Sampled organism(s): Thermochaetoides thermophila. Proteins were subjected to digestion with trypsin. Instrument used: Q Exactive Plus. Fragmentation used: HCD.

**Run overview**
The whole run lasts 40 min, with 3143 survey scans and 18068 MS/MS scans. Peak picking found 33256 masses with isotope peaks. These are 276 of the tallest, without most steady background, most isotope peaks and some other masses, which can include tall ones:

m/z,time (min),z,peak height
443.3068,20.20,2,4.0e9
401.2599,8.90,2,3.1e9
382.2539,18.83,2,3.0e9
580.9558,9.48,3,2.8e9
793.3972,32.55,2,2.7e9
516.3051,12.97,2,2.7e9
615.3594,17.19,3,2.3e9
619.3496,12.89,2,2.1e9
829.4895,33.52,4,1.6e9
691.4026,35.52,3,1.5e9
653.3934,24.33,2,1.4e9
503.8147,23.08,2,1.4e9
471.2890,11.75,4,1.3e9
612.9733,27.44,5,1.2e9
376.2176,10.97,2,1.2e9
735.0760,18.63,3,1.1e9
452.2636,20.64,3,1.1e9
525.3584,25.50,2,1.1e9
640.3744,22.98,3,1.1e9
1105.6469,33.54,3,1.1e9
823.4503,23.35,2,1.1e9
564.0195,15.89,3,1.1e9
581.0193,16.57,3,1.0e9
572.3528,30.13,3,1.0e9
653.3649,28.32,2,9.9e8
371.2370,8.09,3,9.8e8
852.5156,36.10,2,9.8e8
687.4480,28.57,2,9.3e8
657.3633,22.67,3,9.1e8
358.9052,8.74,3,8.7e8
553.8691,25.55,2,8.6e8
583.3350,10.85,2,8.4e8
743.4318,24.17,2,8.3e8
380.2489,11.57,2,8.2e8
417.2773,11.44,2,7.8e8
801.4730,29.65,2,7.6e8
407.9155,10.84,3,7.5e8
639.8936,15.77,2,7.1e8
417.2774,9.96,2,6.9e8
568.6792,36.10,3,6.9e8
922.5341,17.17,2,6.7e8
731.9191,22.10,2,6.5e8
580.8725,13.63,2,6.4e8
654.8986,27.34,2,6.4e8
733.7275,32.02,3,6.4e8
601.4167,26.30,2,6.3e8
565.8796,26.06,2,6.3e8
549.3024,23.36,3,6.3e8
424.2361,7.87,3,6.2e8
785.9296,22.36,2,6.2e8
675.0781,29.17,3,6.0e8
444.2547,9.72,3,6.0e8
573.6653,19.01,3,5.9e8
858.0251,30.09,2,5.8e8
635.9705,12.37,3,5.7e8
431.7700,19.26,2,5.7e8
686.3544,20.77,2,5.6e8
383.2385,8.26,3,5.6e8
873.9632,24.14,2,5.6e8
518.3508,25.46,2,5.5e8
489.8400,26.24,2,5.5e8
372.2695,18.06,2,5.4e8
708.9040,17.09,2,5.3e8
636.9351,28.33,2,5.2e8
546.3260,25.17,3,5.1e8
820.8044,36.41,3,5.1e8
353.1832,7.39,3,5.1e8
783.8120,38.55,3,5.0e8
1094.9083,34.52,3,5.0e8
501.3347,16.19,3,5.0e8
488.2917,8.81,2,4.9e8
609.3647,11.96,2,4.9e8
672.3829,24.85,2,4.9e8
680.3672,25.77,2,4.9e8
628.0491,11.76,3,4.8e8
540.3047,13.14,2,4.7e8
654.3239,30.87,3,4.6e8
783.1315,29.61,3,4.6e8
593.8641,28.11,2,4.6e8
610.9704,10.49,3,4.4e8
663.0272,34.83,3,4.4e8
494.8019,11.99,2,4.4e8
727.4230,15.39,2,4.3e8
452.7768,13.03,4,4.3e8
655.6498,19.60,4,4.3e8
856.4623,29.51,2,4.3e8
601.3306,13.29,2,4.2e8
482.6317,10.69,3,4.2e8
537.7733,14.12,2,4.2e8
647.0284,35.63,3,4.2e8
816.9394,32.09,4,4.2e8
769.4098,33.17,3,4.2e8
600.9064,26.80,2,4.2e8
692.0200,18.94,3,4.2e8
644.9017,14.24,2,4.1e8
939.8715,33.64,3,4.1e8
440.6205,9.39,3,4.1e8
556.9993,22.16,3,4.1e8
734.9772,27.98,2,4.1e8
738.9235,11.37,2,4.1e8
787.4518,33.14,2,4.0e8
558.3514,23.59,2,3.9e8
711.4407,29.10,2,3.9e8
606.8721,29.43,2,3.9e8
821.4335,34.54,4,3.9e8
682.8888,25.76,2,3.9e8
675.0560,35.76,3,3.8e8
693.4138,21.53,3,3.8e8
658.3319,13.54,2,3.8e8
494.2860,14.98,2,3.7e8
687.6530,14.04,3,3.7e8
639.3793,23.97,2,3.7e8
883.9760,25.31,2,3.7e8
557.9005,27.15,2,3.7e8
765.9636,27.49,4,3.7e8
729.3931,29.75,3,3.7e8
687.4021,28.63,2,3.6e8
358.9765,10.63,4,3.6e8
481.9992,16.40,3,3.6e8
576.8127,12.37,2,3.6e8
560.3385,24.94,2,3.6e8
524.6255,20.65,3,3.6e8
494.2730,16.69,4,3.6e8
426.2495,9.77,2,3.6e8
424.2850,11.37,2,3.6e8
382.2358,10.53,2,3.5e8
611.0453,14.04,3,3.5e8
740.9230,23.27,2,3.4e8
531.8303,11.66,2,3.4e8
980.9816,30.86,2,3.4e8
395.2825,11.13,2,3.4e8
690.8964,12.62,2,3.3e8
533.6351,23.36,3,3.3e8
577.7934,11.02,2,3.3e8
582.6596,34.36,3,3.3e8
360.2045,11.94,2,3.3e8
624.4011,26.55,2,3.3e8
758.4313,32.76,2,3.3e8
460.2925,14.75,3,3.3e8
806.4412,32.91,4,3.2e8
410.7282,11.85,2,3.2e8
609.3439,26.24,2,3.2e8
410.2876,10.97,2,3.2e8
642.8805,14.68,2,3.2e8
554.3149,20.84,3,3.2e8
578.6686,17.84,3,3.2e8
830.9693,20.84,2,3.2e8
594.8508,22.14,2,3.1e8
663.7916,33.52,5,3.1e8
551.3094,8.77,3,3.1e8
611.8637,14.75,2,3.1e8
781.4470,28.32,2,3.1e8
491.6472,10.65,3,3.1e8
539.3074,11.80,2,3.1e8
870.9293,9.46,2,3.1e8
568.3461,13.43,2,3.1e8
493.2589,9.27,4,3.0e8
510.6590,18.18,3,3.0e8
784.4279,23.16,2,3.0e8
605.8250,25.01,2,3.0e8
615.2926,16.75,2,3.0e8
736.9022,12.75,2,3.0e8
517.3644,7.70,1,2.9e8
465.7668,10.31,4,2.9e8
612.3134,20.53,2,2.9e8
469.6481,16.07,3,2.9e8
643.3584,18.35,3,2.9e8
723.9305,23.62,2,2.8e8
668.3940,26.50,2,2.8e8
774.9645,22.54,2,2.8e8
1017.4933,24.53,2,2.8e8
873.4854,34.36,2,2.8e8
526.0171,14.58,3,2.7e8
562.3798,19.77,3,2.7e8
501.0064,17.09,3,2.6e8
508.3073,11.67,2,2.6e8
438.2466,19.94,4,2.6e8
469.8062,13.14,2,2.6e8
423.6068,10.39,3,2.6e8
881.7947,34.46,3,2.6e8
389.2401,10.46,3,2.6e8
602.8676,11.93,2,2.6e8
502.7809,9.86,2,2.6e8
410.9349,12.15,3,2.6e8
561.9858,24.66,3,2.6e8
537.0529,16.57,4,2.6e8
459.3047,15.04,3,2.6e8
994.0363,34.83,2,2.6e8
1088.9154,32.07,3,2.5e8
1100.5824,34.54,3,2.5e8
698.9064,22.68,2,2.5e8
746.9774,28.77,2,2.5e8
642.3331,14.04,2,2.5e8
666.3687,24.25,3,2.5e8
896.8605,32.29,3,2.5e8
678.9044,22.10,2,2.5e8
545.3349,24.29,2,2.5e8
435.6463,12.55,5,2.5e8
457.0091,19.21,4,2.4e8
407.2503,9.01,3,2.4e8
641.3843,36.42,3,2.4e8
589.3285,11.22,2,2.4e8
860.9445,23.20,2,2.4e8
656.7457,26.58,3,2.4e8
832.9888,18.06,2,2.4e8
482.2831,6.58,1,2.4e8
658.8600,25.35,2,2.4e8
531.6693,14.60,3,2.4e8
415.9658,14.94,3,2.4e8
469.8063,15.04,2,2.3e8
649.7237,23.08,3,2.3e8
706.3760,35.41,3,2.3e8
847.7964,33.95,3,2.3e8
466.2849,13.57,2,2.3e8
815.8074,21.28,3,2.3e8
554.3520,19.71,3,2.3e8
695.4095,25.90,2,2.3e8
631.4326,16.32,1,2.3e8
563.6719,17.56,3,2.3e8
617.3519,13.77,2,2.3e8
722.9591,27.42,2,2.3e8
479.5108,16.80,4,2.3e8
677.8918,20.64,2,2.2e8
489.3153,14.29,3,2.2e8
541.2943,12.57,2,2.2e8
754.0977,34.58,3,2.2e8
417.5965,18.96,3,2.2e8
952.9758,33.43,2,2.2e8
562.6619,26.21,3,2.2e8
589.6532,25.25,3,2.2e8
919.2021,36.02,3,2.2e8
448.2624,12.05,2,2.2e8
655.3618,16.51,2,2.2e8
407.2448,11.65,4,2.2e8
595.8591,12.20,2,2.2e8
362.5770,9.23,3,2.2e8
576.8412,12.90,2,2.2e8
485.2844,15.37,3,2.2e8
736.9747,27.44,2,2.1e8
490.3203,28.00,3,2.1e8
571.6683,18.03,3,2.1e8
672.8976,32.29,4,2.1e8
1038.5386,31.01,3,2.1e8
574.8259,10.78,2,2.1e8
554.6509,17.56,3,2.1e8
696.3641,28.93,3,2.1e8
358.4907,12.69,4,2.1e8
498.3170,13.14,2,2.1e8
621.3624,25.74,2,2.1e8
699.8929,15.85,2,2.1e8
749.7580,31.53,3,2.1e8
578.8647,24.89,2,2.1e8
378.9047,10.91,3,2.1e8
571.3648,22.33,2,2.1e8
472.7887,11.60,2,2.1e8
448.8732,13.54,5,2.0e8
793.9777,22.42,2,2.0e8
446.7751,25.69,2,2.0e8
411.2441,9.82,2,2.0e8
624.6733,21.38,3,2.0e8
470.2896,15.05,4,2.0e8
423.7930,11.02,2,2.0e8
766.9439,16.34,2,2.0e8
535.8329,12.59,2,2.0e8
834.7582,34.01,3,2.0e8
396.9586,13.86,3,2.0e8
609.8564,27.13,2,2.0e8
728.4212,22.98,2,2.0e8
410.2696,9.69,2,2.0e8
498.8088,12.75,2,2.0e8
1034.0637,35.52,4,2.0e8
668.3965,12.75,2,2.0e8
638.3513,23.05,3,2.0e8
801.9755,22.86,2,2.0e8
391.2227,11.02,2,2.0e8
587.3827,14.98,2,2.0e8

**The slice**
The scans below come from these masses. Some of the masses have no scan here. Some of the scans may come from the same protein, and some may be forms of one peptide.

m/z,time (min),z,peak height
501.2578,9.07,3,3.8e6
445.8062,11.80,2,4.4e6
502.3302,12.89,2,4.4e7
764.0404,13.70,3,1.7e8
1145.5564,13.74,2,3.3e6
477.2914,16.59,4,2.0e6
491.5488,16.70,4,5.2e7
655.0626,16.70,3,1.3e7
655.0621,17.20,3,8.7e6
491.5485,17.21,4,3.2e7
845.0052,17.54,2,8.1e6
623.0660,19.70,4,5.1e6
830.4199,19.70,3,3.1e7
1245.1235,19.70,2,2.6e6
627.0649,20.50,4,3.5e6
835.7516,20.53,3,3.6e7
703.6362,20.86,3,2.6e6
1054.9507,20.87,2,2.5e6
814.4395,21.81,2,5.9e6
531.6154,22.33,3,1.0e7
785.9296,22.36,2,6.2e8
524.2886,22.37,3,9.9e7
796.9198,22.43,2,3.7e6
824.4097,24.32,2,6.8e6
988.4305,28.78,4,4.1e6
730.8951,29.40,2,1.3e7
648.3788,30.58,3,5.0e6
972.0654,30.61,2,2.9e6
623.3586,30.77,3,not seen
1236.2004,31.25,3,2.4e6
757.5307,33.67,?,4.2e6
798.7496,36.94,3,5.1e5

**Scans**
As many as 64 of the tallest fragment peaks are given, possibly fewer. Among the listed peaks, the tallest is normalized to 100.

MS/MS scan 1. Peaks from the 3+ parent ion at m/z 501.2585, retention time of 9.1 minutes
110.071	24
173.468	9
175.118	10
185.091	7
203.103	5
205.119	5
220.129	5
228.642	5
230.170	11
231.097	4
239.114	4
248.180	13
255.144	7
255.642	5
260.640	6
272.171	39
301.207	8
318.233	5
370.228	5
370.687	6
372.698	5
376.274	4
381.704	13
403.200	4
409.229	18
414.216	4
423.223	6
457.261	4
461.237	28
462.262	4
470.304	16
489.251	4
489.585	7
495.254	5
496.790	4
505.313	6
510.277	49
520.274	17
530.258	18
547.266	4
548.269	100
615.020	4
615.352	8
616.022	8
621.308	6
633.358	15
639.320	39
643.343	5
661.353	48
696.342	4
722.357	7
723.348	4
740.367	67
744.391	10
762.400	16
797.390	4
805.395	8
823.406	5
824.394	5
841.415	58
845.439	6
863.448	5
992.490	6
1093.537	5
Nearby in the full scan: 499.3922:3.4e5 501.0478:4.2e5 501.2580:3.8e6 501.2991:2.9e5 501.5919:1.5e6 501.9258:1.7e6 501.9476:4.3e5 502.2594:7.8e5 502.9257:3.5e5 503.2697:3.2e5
Shortlist:
#1 [TMT6plex]-AC[Carbamidomethyl]SLTTETHPR (prob. 99%)
Protein: Glucanase (CTHT_0031000, G0S477, Chaetomium thermophilum)
Annotated peaks: y1 +R 175.118, y2 +P 272.171, y3 +H 409.229, y3^2 205.119, y4 +T 510.277, y4^2 255.642, y5 +E 639.320, y6 +T 740.367, y6^2 370.687, y7 +T 841.415, b1 +[TMT6plex]-A 301.207, b2 +C[Carbamidomethyl] 461.237, b3 +S 548.269, b4 +L 661.353, b5 +T 762.400, b6 +T 863.448, b7 +E 992.490, b8 +T 1093.537, y2-NH3 255.144, y5-H2O 621.308, y6-H2O 722.357, y7-H2O 823.406, y7-NH3 824.394, b3-H2O 530.258, b4-H2O 643.343, b5-H2O 744.391, b6-H2O 845.439, a3 520.274, a4 633.358, parent-H2O^3 495.254, TT-H2O internal 185.091, TT internal 203.103, TE internal 231.097, TH internal 239.114, immonium H 110.071, tag ion 230.170

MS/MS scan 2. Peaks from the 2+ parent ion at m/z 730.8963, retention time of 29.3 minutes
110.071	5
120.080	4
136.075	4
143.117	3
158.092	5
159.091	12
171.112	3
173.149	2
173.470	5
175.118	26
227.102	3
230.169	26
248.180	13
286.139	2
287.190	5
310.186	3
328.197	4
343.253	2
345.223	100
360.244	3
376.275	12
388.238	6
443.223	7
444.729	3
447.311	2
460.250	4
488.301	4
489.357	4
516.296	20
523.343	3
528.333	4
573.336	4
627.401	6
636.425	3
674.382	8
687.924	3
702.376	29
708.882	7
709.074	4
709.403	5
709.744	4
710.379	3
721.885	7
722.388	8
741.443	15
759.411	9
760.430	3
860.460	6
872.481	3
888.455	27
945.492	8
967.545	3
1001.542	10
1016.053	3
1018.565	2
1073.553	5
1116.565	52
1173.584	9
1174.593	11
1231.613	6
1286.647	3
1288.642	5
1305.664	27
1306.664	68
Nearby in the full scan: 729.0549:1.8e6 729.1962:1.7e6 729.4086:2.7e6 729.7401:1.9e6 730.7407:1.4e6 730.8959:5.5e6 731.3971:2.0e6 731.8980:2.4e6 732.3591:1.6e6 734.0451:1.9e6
Shortlist:
#1 [TMT6plex]-GTQWWIDGIR (prob. 99%)
Protein: DUF2264 domain-containing protein (CTHT_0028140, G0S7H3, Chaetomium thermophilum)
Annotated peaks: y1 +R 175.118, y3 +GI 345.223, y4 +D 460.250, y5 +I 573.336, y6 +W 759.411, y7 +W 945.492, y8 +Q 1073.553, y9 +T 1174.593, b1 +[TMT6plex]-G 287.190, b2 +T 388.238, b3 +Q 516.296, b4 +W 702.376, b5 +W 888.455, b6 +I 1001.542, b7 +D 1116.565, b8 +G 1173.584, y1-NH3 158.092, y3-NH3 328.197, y4-NH3 443.223, a2 360.244, a3 488.301, a4 674.382, a5 860.460, parent-H2O^2 721.885, parent-NH3^2 722.388, GI-CO internal 143.117, GI internal 171.112, IDG internal 286.139, immonium W 159.091, tag ion 230.169

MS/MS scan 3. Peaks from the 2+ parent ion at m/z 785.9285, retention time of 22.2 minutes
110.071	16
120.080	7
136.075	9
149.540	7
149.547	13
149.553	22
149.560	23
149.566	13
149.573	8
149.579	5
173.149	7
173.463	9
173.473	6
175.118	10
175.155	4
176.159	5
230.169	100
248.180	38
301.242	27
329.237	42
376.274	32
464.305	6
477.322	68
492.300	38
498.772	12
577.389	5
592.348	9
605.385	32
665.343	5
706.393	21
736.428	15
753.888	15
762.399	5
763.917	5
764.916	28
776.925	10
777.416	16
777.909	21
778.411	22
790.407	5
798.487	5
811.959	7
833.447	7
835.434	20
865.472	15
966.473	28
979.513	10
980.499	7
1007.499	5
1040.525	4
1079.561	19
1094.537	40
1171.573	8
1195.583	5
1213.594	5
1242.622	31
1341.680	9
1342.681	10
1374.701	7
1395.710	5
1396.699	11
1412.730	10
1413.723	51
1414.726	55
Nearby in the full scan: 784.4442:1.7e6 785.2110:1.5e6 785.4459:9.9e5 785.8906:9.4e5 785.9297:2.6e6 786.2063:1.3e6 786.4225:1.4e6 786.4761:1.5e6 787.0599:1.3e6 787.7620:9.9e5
Shortlist:
#1 [TMT6plex]-VYLMENDTK[TMT6plex] (prob. 99%)
Protein: Glucanase (CTHT_0031000, G0S477, Chaetomium thermophilum)
Annotated peaks: y1 +K[TMT6plex] 376.274, y2 +T 477.322, y3 +D 592.348, y4 +N 706.393, y5 +E 835.434, y6 +M 966.473, y7 +L 1079.561, y8 +Y 1242.622, b1 +[TMT6plex]-V 329.237, b2 +Y 492.300, b3 +L 605.385, b4 +M 736.428, b5 +E 865.472, b6 +N 979.513, b7 +D 1094.537, b8 +T 1195.583, a1 301.242, a2 464.305, a3 577.389, parent-H2O^2 776.925, parent-NH3^2 777.416, immonium Y 136.075, tag ion 230.169

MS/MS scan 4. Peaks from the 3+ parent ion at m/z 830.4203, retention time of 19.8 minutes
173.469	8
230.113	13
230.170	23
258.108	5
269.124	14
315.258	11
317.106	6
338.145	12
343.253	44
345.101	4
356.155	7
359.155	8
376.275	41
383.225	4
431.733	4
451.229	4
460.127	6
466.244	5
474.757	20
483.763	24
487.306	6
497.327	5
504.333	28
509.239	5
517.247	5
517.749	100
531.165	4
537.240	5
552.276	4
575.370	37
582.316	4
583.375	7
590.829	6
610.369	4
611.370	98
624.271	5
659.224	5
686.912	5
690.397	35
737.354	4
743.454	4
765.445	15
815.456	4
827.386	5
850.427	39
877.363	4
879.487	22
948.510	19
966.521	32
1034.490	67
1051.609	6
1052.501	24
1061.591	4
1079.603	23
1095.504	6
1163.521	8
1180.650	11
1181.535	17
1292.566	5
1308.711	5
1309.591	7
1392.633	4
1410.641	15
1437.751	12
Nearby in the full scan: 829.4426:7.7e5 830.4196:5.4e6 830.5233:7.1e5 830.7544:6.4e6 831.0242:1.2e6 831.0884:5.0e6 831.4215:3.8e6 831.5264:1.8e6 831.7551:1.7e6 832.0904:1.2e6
Shortlist:
#1 [TMT6plex]-IPGNPGNSITQEW[Oxidation]C[Carbamidomethyl]DAQK[TMT6plex] (prob. 90%)
Protein: Glucanase (CTHT_0031000, G0S477, Chaetomium thermophilum)
Annotated peaks: y1 +K[TMT6plex] 376.275, y2 +Q 504.333, y3 +A 575.370, y4 +D 690.397, y5 +C[Carbamidomethyl] 850.427, y6 +W[Oxidation] 1052.501, y7 +E 1181.535, y8 +Q 1309.591, y9 +T 1410.641, b1 +[TMT6plex]-I 343.253, b3 +PG 497.327, b4 +N 611.370, b6 +PG 765.445, b7 +N 879.487, b8 +S 966.521, b9 +I 1079.603, b10 +T 1180.650, b11 +Q 1308.711, b12 +E 1437.751, y2-NH3 487.306, y6-H2O 1034.490, y6-H2O^2 517.749, y8-NH3 1292.566, y9-H2O 1392.633, b8-H2O 948.510, b9-H2O 1061.591, a1 315.258, a4 583.375, a9 1051.609, TQ internal 230.113, QE internal 258.108, PGN internal 269.124, PGNS internal 356.155, TQE internal 359.155, PGNPGN internal 537.240, tag ion 230.170

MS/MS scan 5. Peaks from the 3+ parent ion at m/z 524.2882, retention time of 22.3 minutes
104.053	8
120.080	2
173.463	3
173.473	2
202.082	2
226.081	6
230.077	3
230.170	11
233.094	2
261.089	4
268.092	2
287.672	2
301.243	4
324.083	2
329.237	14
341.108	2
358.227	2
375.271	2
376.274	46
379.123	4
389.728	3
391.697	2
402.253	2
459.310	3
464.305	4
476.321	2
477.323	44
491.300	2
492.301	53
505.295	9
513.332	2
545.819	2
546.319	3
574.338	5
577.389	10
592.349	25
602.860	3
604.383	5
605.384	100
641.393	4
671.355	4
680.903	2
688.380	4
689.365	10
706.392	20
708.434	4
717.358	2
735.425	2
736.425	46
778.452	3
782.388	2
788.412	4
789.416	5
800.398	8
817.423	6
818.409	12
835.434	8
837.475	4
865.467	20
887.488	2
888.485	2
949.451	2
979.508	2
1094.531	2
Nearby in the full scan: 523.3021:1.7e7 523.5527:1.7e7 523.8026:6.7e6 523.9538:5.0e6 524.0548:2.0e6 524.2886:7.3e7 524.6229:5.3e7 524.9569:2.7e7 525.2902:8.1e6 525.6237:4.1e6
Same neutral mass as scan 3, in a different charge state and at about the same time. Recurring here: that scan's b5, b6, b7, y1, y2, y3, y4 and y5.
Shortlist:
#1 [TMT6plex]-VYLMENDTK[TMT6plex] (prob. 99%)
Protein: Glucanase (CTHT_0031000, G0S477, Chaetomium thermophilum)
Annotated peaks: y1 +K[TMT6plex] 376.274, y2 +T 477.323, y3 +D 592.349, y4 +N 706.392, y5 +E 835.434, b1 +[TMT6plex]-V 329.237, b2 +Y 492.301, b3 +L 605.384, b4 +M 736.425, b5 +E 865.467, b6 +N 979.508, b7 +D 1094.531, y2-H2O 459.310, y3-H2O 574.338, y3-H2O^2 287.672, y4-H2O 688.380, y4-NH3 689.365, y5-H2O 817.423, y5-NH3 818.409, y6-NH3 949.451, a1 301.243, a2 464.305, a3 577.389, a4 708.434, a5 837.475, ND-CO internal 202.082, ND internal 230.077, ME-CO internal 233.094, ME internal 261.089, immonium M 104.053, tag ion 230.170
Probably co-isolated: [TMT6plex]-AGFPEGVINVVHGAHK[TMT6plex] (4+, m/z 523.30): b2 358.227, b3 505.295, y2 513.332, y4 641.393, y5 778.452, b6 788.412

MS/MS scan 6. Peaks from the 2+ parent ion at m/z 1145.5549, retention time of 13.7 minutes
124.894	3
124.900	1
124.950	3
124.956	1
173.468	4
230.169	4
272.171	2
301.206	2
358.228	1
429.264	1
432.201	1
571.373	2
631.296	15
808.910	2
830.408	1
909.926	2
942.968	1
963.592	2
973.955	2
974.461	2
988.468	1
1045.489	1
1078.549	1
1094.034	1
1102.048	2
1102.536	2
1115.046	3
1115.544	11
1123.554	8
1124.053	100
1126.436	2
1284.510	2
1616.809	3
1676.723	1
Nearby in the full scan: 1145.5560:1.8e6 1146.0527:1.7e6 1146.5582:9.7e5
Shortlist:
#1 [TMT6plex]-AGAK[TMT6plex]YGTGYC[Carbamidomethyl]D[Carbamidomethyl]AQC[Carbamidomethyl]PR (prob. 35%)
Protein: Glucanase (CTHT_0031000, G0S477, Chaetomium thermophilum), if the peptide is right
Annotated peaks: y2 +PR 272.171, y3 +C[Carbamidomethyl] 432.201, y5 +AQ 631.296, y8 +YC[Carbamidomethyl]D[Carbamidomethyl] 1126.436, y10 +TG 1284.510, b1 +[TMT6plex]-A 301.206, b2 +G 358.228, b3 +A 429.264, b11^2 830.408, tag ion 230.169

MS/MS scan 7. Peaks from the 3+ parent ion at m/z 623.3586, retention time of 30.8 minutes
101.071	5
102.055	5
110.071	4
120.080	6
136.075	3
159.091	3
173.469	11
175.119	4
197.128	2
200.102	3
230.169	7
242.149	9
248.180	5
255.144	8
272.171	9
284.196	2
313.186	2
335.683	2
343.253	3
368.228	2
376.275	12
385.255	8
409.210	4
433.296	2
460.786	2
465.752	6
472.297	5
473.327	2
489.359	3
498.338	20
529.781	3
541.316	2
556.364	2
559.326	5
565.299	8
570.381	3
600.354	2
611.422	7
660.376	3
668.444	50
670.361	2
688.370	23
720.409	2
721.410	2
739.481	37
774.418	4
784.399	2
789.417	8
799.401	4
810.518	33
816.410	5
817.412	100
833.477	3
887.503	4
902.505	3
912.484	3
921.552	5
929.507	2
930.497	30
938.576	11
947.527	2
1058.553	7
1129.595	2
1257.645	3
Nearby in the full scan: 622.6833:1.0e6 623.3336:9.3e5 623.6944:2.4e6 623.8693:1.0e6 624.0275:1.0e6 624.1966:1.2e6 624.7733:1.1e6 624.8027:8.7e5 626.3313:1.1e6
Shortlist:
#1 [TMT6plex]-IESEELQAAGIILPR (prob. 99%)
Protein: TeaA receptor TeaR (CTHT_0068370, G0SH19, Chaetomium thermophilum)
Annotated peaks: y1 +R 175.119, y2 +P 272.171, y3 +L 385.255, y4 +I 498.338, y5 +I 611.422, y6 +G 668.444, y7 +A 739.481, y8 +A 810.518, y9 +Q 938.576, b1 +[TMT6plex]-I 343.253, b2 +E 472.297, b3 +S 559.326, b4 +E 688.370, b5 +E 817.412, b6 +L 930.497, b7 +Q 1058.553, b8 +A 1129.595, b10 +AG 1257.645, y2-NH3 255.144, y3-NH3 368.228, y9-NH3 921.552, b3-H2O 541.316, b4-H2O 670.361, b5-H2O 799.401, b6-H2O 912.484, a4 660.376, a5 789.417, a6 902.505, QA internal 200.102, LQ internal 242.149, GII internal 284.196, LQA internal 313.186, immonium Q 101.071, immonium E 102.055, tag ion 230.169

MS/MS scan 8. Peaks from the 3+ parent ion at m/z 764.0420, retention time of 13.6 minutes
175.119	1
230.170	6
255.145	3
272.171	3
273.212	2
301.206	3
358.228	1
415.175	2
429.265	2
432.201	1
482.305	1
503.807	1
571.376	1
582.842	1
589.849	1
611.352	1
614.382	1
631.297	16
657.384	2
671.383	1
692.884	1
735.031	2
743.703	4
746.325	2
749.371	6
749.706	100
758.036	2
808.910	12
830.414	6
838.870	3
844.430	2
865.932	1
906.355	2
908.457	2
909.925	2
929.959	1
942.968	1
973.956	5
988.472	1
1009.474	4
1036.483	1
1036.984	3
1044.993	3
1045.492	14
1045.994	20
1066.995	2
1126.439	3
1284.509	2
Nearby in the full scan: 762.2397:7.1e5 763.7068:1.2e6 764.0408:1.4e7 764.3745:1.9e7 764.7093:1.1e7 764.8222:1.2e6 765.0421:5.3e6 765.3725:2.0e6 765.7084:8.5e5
Shortlist: no confident match

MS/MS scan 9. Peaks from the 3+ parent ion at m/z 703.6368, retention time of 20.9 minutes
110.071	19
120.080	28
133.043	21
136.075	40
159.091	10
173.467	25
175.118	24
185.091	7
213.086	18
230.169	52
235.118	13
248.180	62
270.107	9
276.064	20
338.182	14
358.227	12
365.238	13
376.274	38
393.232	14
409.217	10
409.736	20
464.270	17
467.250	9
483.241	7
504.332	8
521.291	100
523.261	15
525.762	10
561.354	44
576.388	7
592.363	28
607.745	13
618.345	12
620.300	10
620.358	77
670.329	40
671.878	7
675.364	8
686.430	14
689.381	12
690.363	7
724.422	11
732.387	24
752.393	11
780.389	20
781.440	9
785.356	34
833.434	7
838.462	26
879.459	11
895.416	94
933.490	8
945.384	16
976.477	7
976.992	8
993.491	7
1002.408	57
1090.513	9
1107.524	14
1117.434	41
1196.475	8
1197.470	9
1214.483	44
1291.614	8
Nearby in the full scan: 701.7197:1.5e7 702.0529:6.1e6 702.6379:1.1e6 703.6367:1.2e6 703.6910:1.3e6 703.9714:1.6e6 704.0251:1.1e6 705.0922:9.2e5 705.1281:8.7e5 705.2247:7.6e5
Shortlist:
#1 [TMT6plex]-YAGVC[Carbamidomethyl]DPDGC[Carbamidomethyl]DFNAYR (prob. 99%)
Protein: Glucanase (CTHT_0031000, G0S477, Chaetomium thermophilum)
Annotated peaks: y1 +R 175.118, y2 +Y 338.182, y3 +A 409.217, y4 +N 523.261, y5 +F 670.329, y6 +D 785.356, y7 +C[Carbamidomethyl] 945.384, y8 +G 1002.408, y9 +D 1117.434, y10 +P 1214.483, y10^2 607.745, b1 +[TMT6plex]-Y 393.232, b2 +A 464.270, b3 +G 521.291, b4 +V 620.358, b5 +C[Carbamidomethyl] 780.389, b6 +D 895.416, y10-H2O 1196.475, y10-NH3 1197.470, a1 365.238, a4 592.363, a5 752.393, DP-CO internal 185.091, DP internal 213.086, PDG internal 270.107, C[Carbamidomethyl]D internal 276.064, immonium F 120.080, immonium C(cam) 133.043, immonium Y 136.075, tag ion 230.169

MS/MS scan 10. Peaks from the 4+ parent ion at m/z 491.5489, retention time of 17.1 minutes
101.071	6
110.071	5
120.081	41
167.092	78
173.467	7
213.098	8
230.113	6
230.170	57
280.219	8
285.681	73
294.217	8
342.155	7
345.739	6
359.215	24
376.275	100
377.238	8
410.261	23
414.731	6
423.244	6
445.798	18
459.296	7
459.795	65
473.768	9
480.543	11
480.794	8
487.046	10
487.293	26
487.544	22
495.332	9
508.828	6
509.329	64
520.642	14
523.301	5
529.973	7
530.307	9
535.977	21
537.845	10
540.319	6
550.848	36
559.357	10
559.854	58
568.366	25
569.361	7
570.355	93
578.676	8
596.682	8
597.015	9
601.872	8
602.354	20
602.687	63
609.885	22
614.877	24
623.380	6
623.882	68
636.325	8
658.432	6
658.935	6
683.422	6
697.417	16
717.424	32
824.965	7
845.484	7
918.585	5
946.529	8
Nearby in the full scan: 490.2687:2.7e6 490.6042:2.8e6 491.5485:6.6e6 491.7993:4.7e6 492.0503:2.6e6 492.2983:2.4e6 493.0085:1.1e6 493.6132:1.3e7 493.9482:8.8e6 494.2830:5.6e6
Shortlist:
#1 [TMT6plex]-K[TMT6plex]MTVVTQFH[Carbamidomethyl]K[TMT6plex] (prob. 90%)
Protein: Glucanase (CTHT_0031000, G0S477, Chaetomium thermophilum)
Annotated peaks: y1 +K[TMT6plex] 376.275, y2 +H[Carbamidomethyl] 570.355, y2^2 285.681, y3 +F 717.424, y3^2 359.215, y4 +Q 845.484, y4^2 423.244, y5 +T 946.529, y5^2 473.768, y6^2 +V 523.301, b1^2 +[TMT6plex]-K[TMT6plex] 294.217, b3^2 +MT 410.261, b4 +V 918.585, b4^2 459.795, b5^2 +V 509.329, b6^2 +T 559.854, b7^2 +Q 623.882, b8^2 +F 697.417, b9^3 +H[Carbamidomethyl] 529.973, y4-NH3^2 414.731, b6-H2O^2 550.848, b7-H2O^2 614.877, parent-H2O^4 487.046, parent-NH3^4 487.293, TQ internal 230.113, FH[Carbamidomethyl] internal 342.155, immonium Q 101.071, immonium H 110.071, immonium F 120.081, tag ion 230.170, parent-NH3^4 M+1 487.544, b9^3 M+1 530.307

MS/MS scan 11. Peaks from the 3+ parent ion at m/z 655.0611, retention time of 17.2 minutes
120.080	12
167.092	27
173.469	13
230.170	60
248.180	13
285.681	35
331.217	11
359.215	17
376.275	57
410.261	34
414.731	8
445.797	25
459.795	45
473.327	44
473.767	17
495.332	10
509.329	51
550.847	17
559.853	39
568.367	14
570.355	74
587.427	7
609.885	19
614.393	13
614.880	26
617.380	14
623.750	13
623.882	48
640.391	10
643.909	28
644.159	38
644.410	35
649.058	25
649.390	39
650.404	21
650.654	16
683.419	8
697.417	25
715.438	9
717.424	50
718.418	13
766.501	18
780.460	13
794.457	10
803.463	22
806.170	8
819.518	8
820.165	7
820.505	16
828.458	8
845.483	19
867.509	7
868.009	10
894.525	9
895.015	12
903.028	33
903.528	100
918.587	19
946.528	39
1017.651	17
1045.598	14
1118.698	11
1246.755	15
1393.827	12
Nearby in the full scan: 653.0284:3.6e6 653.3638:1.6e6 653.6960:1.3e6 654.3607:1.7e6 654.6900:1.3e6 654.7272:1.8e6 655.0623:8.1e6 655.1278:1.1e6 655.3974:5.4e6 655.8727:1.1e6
The same neutral mass as scan 10, at another charge and at about the same time. Recurring here: scan 10's y1, y2, y2^2, y3, y3^2, y4, y5 and y5^2.
Shortlist:
#1 [TMT6plex]-K[TMT6plex]MTVVTQFH[Carbamidomethyl]K[TMT6plex] (prob. 90%)
Protein: Glucanase (CTHT_0031000, G0S477, Chaetomium thermophilum)
Annotated peaks: y1 +K[TMT6plex] 376.275, y2 +H[Carbamidomethyl] 570.355, y2^2 285.681, y3 +F 717.424, y3^2 359.215, y4 +Q 845.483, y5 +T 946.528, y5^2 473.767, y6 +V 1045.598, b1 +[TMT6plex]-K[TMT6plex] 587.427, b3 +MT 819.518, b3^2 410.261, b4 +V 918.587, b4^2 459.795, b5 +V 1017.651, b5^2 509.329, b6 +T 1118.698, b6^2 559.853, b7 +Q 1246.755, b7^2 623.882, b8 +F 1393.827, b8^2 697.417, b9^2 +H[Carbamidomethyl] 794.457, y4-NH3 828.458, y4-NH3^2 414.731, b6-H2O^2 550.847, b7-H2O^2 614.880, parent-H2O^3 649.058, parent-NH3^3 649.390, immonium F 120.080, tag ion 230.170

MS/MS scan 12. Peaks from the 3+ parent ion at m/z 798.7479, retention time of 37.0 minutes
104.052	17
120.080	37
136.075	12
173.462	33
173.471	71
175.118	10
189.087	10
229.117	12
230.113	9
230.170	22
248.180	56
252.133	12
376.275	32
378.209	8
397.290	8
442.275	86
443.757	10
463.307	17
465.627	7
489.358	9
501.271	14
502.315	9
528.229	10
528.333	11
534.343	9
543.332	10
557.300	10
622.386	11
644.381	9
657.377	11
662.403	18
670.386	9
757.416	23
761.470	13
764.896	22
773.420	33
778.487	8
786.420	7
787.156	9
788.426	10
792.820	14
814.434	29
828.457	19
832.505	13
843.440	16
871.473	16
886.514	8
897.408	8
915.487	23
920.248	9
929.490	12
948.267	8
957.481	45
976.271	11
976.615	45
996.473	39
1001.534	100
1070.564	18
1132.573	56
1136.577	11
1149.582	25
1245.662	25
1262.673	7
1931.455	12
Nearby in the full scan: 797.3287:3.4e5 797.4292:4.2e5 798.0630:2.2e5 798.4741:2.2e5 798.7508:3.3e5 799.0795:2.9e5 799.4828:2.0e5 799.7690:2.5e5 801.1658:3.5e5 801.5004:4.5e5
Shortlist:
#1 [TMT6plex]-ALETELDMLFSSASIDPAVR (prob. 99%)
Protein: Putative GTPase activating protein (CTHT_0008840, G0S059, Chaetomium thermophilum)
Annotated peaks: y1 +R 175.118, y4 +PAV 442.275, y5 +D 557.300, y6 +I 670.386, y7 +S 757.416, y8 +A 828.457, y9 +S 915.487, y11 +FS 1149.582, y12 +L 1262.673, b3 +[TMT6plex]-ALE 543.332, b4 +T 644.381, b5 +E 773.420, b6 +L 886.514, b7 +D 1001.534, b8 +M 1132.573, b9 +L 1245.662, immonium M 104.052, immonium F 120.080, tag ion 230.170

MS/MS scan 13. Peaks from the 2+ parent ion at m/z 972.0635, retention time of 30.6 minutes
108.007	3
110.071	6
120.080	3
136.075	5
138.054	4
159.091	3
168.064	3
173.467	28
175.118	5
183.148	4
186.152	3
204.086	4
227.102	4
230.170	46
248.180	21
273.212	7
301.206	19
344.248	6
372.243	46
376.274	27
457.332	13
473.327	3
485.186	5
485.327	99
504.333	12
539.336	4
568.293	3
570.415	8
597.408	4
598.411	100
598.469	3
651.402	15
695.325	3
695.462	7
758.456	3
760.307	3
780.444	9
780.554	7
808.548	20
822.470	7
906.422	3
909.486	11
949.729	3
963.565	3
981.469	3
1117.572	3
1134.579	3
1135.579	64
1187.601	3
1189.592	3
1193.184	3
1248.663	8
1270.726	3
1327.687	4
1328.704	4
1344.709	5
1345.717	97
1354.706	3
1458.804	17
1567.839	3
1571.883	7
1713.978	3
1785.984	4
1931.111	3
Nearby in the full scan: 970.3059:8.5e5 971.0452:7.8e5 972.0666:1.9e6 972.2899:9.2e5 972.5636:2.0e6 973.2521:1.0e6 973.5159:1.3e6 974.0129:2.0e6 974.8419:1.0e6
Shortlist:
#1 [TMT6plex]-AALLPLPEEEFQK[TMT6plex] (prob. 99%)
Protein: THIF-type NAD/FAD binding fold domain-containing protein (CTHT_0014830, G0S1U3, Chaetomium thermophilum)
Annotated peaks: y1 +K[TMT6plex] 376.274, y2 +Q 504.333, y3 +F 651.402, y4 +E 780.444, y5 +E 909.486, y7 +PE 1135.579, y7^2 568.293, y8 +L 1248.663, y9 +P 1345.717, y10 +L 1458.804, y11 +L 1571.883, b1 +[TMT6plex]-A 301.206, b2 +A 372.243, b3 +L 485.327, b4 +L 598.411, b5 +P 695.462, b6 +L 808.548, b12 1567.839, y7-H2O 1117.572, a1 273.212, a2 344.248, a3 457.332, a4 570.415, a6 780.554, PE internal 227.102, PEEE internal 485.186, PLPEEE internal 695.325, PEEEFQ internal 760.307, immonium F 120.080, tag ion 230.170

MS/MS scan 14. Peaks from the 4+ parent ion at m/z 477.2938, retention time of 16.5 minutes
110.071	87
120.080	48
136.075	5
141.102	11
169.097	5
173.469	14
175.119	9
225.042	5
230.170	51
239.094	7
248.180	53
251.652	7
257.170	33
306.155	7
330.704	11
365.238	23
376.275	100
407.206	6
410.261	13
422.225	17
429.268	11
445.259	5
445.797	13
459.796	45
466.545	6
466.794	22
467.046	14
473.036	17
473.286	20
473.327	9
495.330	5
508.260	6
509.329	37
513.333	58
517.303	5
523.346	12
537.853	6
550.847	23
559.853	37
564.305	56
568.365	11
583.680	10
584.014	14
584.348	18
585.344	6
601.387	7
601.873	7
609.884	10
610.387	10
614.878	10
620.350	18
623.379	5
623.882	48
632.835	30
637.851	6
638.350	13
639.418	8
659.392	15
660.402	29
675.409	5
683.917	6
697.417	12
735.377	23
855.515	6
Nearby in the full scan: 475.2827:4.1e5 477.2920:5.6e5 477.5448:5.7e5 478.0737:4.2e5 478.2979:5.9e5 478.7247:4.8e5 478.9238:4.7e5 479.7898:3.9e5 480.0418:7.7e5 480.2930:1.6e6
Relative to scan 11, the neutral mass is about 57.02 Da lighter. Shared peaks include scan 11's b3^2, b4^2, b5^2, b6^2, b7^2, b8^2 and y1. Shifted by that mass, divided by the ion's charge: that scan's y2 to 513.333, y2^2 to 257.170, y3 to 660.402, y3^2 to 330.704, y5^2 to 445.259.
Shortlist:
#1 [TMT6plex]-K[TMT6plex]MTVVTQFHK[TMT6plex] (prob. 99%)
Protein: Glucanase (CTHT_0031000, G0S477, Chaetomium thermophilum)
Annotated peaks: y1 +K[TMT6plex] 376.275, y2 +H 513.333, y2^2 257.170, y3 +F 660.402, y3^2 330.704, y5^2 +TQ 445.259, b3^2 +[TMT6plex]-K[TMT6plex]MT 410.261, b4^2 +V 459.796, b5^2 +V 509.329, b6^2 +T 559.853, b7^2 +Q 623.882, b8^2 +F 697.417, b6-H2O^2 550.847, b7-H2O^2 614.878, parent-NH3^4 473.036, immonium H 110.071, immonium F 120.080, tag ion 230.170, parent-NH3^4 M+1 473.286

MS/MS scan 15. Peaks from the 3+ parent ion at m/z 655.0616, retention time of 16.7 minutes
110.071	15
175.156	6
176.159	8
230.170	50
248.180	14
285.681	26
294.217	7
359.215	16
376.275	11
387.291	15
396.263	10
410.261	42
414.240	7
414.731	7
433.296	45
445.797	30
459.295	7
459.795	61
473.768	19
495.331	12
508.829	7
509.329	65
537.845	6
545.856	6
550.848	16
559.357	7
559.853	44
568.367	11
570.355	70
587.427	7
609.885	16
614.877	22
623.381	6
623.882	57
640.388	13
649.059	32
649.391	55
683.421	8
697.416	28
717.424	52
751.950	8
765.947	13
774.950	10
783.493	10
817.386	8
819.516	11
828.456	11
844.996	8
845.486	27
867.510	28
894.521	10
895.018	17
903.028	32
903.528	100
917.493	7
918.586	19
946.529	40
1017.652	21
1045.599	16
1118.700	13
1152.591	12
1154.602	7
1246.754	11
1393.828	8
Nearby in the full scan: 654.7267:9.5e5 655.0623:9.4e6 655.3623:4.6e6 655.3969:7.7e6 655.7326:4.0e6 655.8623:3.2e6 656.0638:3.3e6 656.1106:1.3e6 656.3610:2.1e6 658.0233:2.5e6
Same precursor as scan 11. Recurring here: scan 11's y2, y2^2, y3, y3^2, y4, y5, y5^2 and y6.
Shortlist:
#1 [TMT6plex]-K[TMT6plex]MTVVTQFH[Carbamidomethyl]K[TMT6plex] (prob. 90%)
Protein: Glucanase (CTHT_0031000, G0S477, Chaetomium thermophilum)
Annotated peaks: y1 +K[TMT6plex] 376.275, y2 +H[Carbamidomethyl] 570.355, y2^2 285.681, y3 +F 717.424, y3^2 359.215, y4 +Q 845.486, y5 +T 946.529, y5^2 473.768, y6 +V 1045.599, b1 +[TMT6plex]-K[TMT6plex] 587.427, b1^2 294.217, b3 +MT 819.516, b3^2 410.261, b4 +V 918.586, b4^2 459.795, b5 +V 1017.652, b5^2 509.329, b6 +T 1118.700, b6^2 559.853, b7 +Q 1246.754, b7^2 623.882, b8 +F 1393.828, b8^2 697.416, y4-NH3 828.456, y4-NH3^2 414.731, b6-H2O^2 550.848, b7-H2O^2 614.877, parent-H2O^3 649.059, parent-NH3^3 649.391, immonium H 110.071, tag ion 230.170

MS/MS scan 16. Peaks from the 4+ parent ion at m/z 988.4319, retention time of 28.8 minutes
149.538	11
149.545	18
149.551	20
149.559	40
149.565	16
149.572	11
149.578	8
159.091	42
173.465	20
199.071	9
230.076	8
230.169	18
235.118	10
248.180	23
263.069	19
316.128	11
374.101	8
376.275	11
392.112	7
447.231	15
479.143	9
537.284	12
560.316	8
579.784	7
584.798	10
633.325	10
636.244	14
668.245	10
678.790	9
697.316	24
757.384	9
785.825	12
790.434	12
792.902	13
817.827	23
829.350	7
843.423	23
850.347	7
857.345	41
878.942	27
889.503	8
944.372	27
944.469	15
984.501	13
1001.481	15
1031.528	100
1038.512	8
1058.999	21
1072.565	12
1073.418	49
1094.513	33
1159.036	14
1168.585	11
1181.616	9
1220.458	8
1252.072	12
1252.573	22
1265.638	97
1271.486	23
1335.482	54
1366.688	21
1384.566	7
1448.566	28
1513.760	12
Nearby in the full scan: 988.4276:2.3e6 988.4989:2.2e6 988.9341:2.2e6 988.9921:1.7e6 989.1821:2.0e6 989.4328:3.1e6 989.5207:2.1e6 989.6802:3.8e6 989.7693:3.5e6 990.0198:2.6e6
Shortlist:
#1 [TMT6plex]-YGSC[Carbamidomethyl]C[Carbamidomethyl]SEM[Oxidation]DIWEAN[Deamidated]NMATAFTPHPC[Carbamidomethyl]TIIGQSR (prob. 75%)
#2 [TMT6plex]-YGSC[Carbamidomethyl]C[Carbamidomethyl]SEM[Oxidation]DIWEANN[Deamidated]MATAFTPHPC[Carbamidomethyl]TIIGQSR (prob. 15%)
Protein: Glucanase (CTHT_0031000, G0S477, Chaetomium thermophilum)
Annotated peaks, taking the likeliest candidate: y4 447.231, y5 +I 560.316, y9 1031.528, y10 +H 1168.585, y10^2 584.798, y11 +P 1265.638, y11^2 633.325, y12 +T 1366.688, y13 +F 1513.760, y13^2 757.384, y14^2 +A 792.902, y15^2 +T 843.423, y16^2 +A 878.942, y17^2 +M 944.469, y18^2 +N 1001.481, y19^2 +N[Deamidated] 1058.999, y20^2 +A 1094.513, y21^2 +E 1159.036, y22^2 +W 1252.072, b3 +[TMT6plex]-YGS 537.284, b4 +C[Carbamidomethyl] 697.316, b5 +C[Carbamidomethyl] 857.345, b6 +S 944.372, b7 +E 1073.418, b8 +M[Oxidation] 1220.458, b9 +D 1335.482, b10 +I 1448.566, b9-CH4SO 1271.486, b10-CH4SO 1384.566, a5 829.350, N[Deamidated]N internal 230.076, PH internal 235.118, M[Oxidation]D internal 263.069, WE internal 316.128, EM[Oxidation]D-H2O internal 374.101, EM[Oxidation]D internal 392.112, SEM[Oxidation]D internal 479.143, immonium W 159.091, tag ion 230.169, y22^2 M+1 1252.573

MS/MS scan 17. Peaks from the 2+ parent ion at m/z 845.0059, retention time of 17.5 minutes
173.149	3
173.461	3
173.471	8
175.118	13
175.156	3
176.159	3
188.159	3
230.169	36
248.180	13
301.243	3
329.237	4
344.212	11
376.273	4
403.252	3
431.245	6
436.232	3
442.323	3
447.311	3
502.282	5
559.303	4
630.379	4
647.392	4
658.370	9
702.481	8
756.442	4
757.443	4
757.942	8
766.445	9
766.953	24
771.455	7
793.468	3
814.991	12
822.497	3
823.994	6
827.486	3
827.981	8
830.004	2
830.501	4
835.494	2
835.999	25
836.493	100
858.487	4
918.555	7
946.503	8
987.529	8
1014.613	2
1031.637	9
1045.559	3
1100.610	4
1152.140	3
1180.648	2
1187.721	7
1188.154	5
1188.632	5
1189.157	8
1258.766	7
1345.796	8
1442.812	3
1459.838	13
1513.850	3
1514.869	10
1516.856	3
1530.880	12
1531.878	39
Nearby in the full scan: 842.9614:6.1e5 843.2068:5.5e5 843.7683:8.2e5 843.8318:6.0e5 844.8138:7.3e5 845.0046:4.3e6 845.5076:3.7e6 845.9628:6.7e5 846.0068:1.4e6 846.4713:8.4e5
Shortlist: no peptide assigned

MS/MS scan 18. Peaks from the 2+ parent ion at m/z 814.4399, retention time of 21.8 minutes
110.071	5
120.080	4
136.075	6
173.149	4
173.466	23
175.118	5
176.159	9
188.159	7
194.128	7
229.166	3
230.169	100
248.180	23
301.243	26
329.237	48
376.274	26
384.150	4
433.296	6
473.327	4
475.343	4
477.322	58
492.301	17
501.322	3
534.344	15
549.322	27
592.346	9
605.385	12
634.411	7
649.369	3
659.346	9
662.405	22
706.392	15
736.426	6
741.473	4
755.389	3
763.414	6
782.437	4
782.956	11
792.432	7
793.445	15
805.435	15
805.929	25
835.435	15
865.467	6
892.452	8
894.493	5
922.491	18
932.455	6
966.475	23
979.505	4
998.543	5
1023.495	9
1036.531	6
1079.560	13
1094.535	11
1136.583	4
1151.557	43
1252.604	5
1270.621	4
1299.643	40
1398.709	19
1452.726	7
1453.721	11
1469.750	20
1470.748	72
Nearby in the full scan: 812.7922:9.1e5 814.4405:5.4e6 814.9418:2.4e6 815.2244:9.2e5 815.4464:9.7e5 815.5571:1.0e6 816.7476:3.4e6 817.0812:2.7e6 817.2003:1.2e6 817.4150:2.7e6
Shortlist:
#1 [TMT6plex]-VYLM[Carbamidomethyl]ENDTK[TMT6plex] (prob. 40%)
#2 [TMT6plex]-VYLME[Carbamidomethyl]NDTK[TMT6plex] (prob. 30%)
Protein: Glucanase (CTHT_0031000, G0S477, Chaetomium thermophilum), if the peptide is right
Annotated peaks, taking the likeliest candidate: y1 +K[TMT6plex] 376.274, y2 +T 477.322, y3 +D 592.346, y4 +N 706.392, y5 +E 835.435, y6 +M[Carbamidomethyl] 1023.495, y7 +L 1136.583, y8 +Y 1299.643, b1 +[TMT6plex]-V 329.237, b2 +Y 492.301, b3 +L 605.385, b4 +M[Carbamidomethyl] 793.445, b5 +E 922.491, b6 +N 1036.531, b7 +D 1151.557, b8 +T 1252.604, a1 301.243, a5 894.493, parent-H2O^2 805.435, parent-NH3^2 805.929, immonium Y 136.075, tag ion 230.169

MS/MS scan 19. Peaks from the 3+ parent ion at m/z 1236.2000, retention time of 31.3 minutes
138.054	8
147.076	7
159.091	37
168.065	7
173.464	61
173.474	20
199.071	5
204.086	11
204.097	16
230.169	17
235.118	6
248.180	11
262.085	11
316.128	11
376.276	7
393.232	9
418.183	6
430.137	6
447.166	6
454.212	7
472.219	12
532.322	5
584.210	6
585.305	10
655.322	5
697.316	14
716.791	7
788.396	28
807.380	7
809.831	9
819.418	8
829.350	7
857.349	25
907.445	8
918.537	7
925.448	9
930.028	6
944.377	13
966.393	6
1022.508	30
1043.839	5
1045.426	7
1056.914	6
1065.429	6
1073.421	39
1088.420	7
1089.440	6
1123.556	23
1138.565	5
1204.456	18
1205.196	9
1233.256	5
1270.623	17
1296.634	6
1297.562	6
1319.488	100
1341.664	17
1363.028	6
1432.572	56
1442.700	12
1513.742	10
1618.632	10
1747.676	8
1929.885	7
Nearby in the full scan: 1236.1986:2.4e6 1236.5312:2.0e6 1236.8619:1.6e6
Shortlist:
#1 [TMT6plex]-YGSC[Carbamidomethyl]C[Carbamidomethyl]SEMDIWEANNM[Oxidation]ATAFTPHPC[Carbamidomethyl]TIIGQ (prob. 99%)
Protein: Glucanase (CTHT_0031000, G0S477, Chaetomium thermophilum)
Annotated peaks: y1 +Q 147.076, y2 +G 204.097, y7 788.396, y8 +H 925.448, y9 +P 1022.508, y10 +T 1123.556, y11 +F 1270.623, y12 +A 1341.664, y13 +T 1442.700, y14 +A 1513.742, b1 +[TMT6plex]-Y 393.232, b4 +GSC[Carbamidomethyl] 697.316, b5 +C[Carbamidomethyl] 857.349, b6 +S 944.377, b7 +E 1073.421, b8 +M 1204.456, b9 +D 1319.488, b10 +I 1432.572, b11 +W 1618.632, b12 +E 1747.676, y8-H2O 907.445, a5 829.350, a7 1045.426, PH internal 235.118, NM[Oxidation] internal 262.085, WE internal 316.128, ANNM[Oxidation] internal 447.166, PC[Carbamidomethyl]TI internal 472.219, PC[Carbamidomethyl]TII internal 585.305, immonium W 159.091, tag ion 230.169

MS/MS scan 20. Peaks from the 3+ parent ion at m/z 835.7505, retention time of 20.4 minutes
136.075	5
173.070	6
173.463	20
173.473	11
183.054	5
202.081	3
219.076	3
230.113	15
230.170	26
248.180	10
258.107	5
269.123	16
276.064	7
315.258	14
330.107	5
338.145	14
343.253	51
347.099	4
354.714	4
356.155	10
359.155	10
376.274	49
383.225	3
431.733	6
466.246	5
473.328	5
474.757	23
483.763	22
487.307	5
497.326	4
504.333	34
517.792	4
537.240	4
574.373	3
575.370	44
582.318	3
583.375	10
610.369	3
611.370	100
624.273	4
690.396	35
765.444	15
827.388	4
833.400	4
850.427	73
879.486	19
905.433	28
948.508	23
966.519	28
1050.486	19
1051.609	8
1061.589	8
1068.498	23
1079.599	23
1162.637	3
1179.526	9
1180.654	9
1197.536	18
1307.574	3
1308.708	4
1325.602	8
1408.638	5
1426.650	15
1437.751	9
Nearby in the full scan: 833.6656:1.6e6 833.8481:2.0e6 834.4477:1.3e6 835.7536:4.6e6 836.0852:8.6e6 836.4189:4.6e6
Against scan 4, the neutral mass is about 15.99 Da heavier. Shared peaks include that scan's b10, b11, b12, y1, y2, y3, y4 and y5. Shifted by that mass: that scan's y6 to 1068.498, y7 to 1197.536, y8 to 1325.602, y9 to 1426.650.
Shortlist:
#1 [TMT6plex]-IPGNPGNSITQEW[Dioxidation]C[Carbamidomethyl]DAQK[TMT6plex] (prob. 90%)
Protein: Glucanase (CTHT_0031000, G0S477, Chaetomium thermophilum)
Annotated peaks: y1 +K[TMT6plex] 376.274, y2 +Q 504.333, y3 +A 575.370, y4 +D 690.396, y5 +C[Carbamidomethyl] 850.427, y6 +W[Dioxidation] 1068.498, y7 +E 1197.536, y8 +Q 1325.602, y9 +T 1426.650, b1 +[TMT6plex]-I 343.253, b3 +PG 497.326, b4 +N 611.370, b6 +PG 765.444, b7 +N 879.486, b8 +S 966.519, b9 +I 1079.599, b10 +T 1180.654, b11 +Q 1308.708, b12 +E 1437.751, y2-NH3 487.307, y5-NH3 833.400, y6-H2O 1050.486, y7-H2O 1179.526, y8-H2O 1307.574, y9-H2O 1408.638, b8-H2O 948.508, b9-H2O 1061.589, b10-H2O 1162.637, a1 315.258, a4 583.375, a9 1051.609, NS internal 202.081, TQ internal 230.113, QE internal 258.107, PGN internal 269.123, C[Carbamidomethyl]D internal 276.064, C[Carbamidomethyl]DA internal 347.099, PGNS internal 356.155, TQE internal 359.155, PGNPGN internal 537.240, tag ion 230.170

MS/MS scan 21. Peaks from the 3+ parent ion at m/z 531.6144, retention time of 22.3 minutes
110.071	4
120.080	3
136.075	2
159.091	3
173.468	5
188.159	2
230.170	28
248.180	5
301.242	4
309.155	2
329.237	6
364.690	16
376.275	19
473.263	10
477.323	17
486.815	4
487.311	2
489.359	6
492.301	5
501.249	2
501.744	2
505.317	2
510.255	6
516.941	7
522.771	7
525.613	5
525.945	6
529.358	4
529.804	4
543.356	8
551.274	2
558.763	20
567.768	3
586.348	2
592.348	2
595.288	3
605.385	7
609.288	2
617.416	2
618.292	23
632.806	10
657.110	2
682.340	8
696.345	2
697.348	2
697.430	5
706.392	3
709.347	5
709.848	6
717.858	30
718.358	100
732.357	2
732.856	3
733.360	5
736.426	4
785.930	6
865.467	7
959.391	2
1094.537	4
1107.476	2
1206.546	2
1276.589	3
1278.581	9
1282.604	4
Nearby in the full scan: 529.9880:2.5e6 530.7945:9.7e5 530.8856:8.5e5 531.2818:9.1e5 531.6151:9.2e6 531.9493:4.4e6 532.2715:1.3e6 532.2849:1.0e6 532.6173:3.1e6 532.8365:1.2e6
Compared with scan 5, the neutral mass is about 21.98 Da heavier. The peaks in common include scan 5's b1, b2, b3, b4, y1, y2, y3 and y4.
Shortlist:
#1 [TMT6plex]-VYLMENDTK[TMT6plex] with a sodium ion in place of a proton (+21.982 Da); the site is not settled (prob. 90%)
Protein: Glucanase (CTHT_0031000, G0S477, Chaetomium thermophilum)
Annotated peaks: y1 +K[TMT6plex] 376.275, y2 +T 477.323, y3 +D 592.348, y4 +N 706.392, y7^2 +LME[Cation:Na] 551.274, y8^2 +Y 632.806, b1 +[TMT6plex]-V 329.237, b2 +Y 492.301, b3 +L 605.385, b4 +M 736.426, a1 301.242, parent-H2O^3 525.613, parent-NH3^3 525.945, immonium Y 136.075, tag ion 230.170

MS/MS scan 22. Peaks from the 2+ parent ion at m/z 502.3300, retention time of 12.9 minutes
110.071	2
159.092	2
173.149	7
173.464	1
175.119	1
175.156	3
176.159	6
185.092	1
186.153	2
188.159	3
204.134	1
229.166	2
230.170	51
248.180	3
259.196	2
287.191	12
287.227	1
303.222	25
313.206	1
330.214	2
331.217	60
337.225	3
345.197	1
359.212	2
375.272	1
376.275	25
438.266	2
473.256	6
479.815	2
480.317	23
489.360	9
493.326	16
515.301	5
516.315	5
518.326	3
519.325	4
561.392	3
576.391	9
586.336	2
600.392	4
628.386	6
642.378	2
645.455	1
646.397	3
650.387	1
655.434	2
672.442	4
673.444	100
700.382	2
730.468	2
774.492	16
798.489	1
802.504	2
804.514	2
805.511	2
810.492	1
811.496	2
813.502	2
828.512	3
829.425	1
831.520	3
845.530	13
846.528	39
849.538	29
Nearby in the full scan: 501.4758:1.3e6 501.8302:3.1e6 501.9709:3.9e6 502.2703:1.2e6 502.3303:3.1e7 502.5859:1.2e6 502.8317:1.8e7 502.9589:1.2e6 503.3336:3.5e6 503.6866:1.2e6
Shortlist: no reliable match

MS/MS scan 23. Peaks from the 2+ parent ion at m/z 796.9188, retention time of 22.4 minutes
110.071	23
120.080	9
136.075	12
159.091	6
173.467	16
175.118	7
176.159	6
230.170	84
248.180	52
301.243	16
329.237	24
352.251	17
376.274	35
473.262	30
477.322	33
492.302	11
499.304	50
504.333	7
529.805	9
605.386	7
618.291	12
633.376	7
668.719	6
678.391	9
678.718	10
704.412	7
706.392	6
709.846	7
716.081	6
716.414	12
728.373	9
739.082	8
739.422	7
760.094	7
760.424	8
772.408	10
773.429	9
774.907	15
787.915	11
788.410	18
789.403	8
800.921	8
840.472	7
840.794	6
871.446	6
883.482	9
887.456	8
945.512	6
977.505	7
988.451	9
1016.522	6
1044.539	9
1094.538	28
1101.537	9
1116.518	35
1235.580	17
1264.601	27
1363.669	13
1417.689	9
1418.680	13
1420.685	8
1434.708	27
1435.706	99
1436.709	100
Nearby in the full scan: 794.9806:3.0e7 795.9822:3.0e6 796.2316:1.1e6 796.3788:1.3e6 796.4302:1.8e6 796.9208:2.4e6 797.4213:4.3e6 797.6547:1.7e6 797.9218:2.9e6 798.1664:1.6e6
The same neutral mass as scan 21, at another charge and at about the same time. Recurring here: that scan's b1, b2, b3, y1, y2 and y4.
Shortlist:
#1 [TMT6plex]-VYLMENDTK[TMT6plex] with a sodium ion in place of a proton (+21.982 Da); the site is not settled (prob. 90%)
Protein: Glucanase (CTHT_0031000, G0S477, Chaetomium thermophilum)
Annotated peaks: y1 +K[TMT6plex] 376.274, y2 +T 477.322, y4 +ND 706.392, y6 +ME[Cation:Na] 988.451, y7 +L 1101.537, y8 +Y 1264.601, b1 +[TMT6plex]-V 329.237, b2 +Y 492.302, b3 +L 605.386, b5 +ME[Cation:Na] 887.456, b7 +ND 1116.518, a1 301.243, parent-H2O^2 787.915, parent-NH3^2 788.410, immonium Y 136.075, tag ion 230.170

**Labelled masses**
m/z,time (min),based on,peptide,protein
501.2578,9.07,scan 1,[TMT6plex]-AC[Carbamidomethyl]SLTTETHPR,Glucanase (G0S477)
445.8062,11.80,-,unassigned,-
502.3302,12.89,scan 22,unassigned,-
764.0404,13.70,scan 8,unassigned,-
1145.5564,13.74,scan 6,[TMT6plex]-AGAK[TMT6plex]YGTGYC[Carbamidomethyl]D[Carbamidomethyl]AQC[Carbamidomethyl]PR (only a guess),"Glucanase (G0S477), if the peptide is right"
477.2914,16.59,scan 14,[TMT6plex]-K[TMT6plex]MTVVTQFHK[TMT6plex],Glucanase (G0S477)
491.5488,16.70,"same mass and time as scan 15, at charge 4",[TMT6plex]-K[TMT6plex]MTVVTQFH[Carbamidomethyl]K[TMT6plex],Glucanase (G0S477)
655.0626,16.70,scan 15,[TMT6plex]-K[TMT6plex]MTVVTQFH[Carbamidomethyl]K[TMT6plex],Glucanase (G0S477)
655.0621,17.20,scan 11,[TMT6plex]-K[TMT6plex]MTVVTQFH[Carbamidomethyl]K[TMT6plex],Glucanase (G0S477)
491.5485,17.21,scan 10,[TMT6plex]-K[TMT6plex]MTVVTQFH[Carbamidomethyl]K[TMT6plex],Glucanase (G0S477)
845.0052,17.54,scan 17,unassigned,-
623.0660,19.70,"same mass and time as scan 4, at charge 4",[TMT6plex]-IPGNPGNSITQEW[Oxidation]C[Carbamidomethyl]DAQK[TMT6plex],Glucanase (G0S477)
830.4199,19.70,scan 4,[TMT6plex]-IPGNPGNSITQEW[Oxidation]C[Carbamidomethyl]DAQK[TMT6plex],Glucanase (G0S477)
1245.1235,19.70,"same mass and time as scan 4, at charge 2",[TMT6plex]-IPGNPGNSITQEW[Oxidation]C[Carbamidomethyl]DAQK[TMT6plex],Glucanase (G0S477)
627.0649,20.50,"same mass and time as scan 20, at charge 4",[TMT6plex]-IPGNPGNSITQEW[Dioxidation]C[Carbamidomethyl]DAQK[TMT6plex],Glucanase (G0S477)
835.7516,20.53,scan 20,[TMT6plex]-IPGNPGNSITQEW[Dioxidation]C[Carbamidomethyl]DAQK[TMT6plex],Glucanase (G0S477)
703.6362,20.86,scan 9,[TMT6plex]-YAGVC[Carbamidomethyl]DPDGC[Carbamidomethyl]DFNAYR,Glucanase (G0S477)
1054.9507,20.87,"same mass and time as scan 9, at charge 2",[TMT6plex]-YAGVC[Carbamidomethyl]DPDGC[Carbamidomethyl]DFNAYR,Glucanase (G0S477)
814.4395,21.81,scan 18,[TMT6plex]-VYLM[Carbamidomethyl]ENDTK[TMT6plex] (only a guess),"Glucanase (G0S477), if the peptide is right"
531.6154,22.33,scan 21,"[TMT6plex]-VYLMENDTK[TMT6plex], carrying a sodium ion in place of a proton (+21.982 Da) at an undetermined site",Glucanase (G0S477)
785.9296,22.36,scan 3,[TMT6plex]-VYLMENDTK[TMT6plex],Glucanase (G0S477)
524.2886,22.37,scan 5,[TMT6plex]-VYLMENDTK[TMT6plex],Glucanase (G0S477)
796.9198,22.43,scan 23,"[TMT6plex]-VYLMENDTK[TMT6plex] and a sodium ion in place of a proton (+21.982 Da), position not fixed by the fragments",Glucanase (G0S477)
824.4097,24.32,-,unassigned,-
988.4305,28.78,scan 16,[TMT6plex]-YGSC[Carbamidomethyl]C[Carbamidomethyl]SEM[Oxidation]DIWEAN[Deamidated]NMATAFTPHPC[Carbamidomethyl]TIIGQSR (uncertain),Glucanase (G0S477)
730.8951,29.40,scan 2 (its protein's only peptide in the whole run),[TMT6plex]-GTQWWIDGIR,DUF2264 domain-containing protein (G0S7H3) (rests on one peptide)
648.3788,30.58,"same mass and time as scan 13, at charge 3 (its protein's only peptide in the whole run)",[TMT6plex]-AALLPLPEEEFQK[TMT6plex],THIF-type NAD/FAD binding fold domain-containing protein (G0S1U3) (rests on one peptide)
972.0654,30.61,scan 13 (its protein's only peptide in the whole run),[TMT6plex]-AALLPLPEEEFQK[TMT6plex],THIF-type NAD/FAD binding fold domain-containing protein (G0S1U3) (rests on one peptide)
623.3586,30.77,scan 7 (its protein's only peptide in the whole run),[TMT6plex]-IESEELQAAGIILPR,TeaA receptor TeaR (G0SH19) (rests on one peptide)
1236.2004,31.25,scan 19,[TMT6plex]-YGSC[Carbamidomethyl]C[Carbamidomethyl]SEMDIWEANNM[Oxidation]ATAFTPHPC[Carbamidomethyl]TIIGQ,Glucanase (G0S477)
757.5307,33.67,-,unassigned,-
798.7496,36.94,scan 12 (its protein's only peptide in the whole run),[TMT6plex]-ALETELDMLFSSASIDPAVR,Putative GTPase activating protein (G0S059) (rests on one peptide)

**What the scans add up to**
- Scans 1, 3, 4, 5, 9, 10, 11, 14, 15, 16, 19, 20, 21 and 23: 7 peptides of Glucanase (CTHT_0031000, G0S477, Chaetomium thermophilum). These scans cover residues 21-31, 127-135, 225-256, 271-286, 304-313 and 340-357 of its 530 residues. Scans 6 and 18 may belong here too.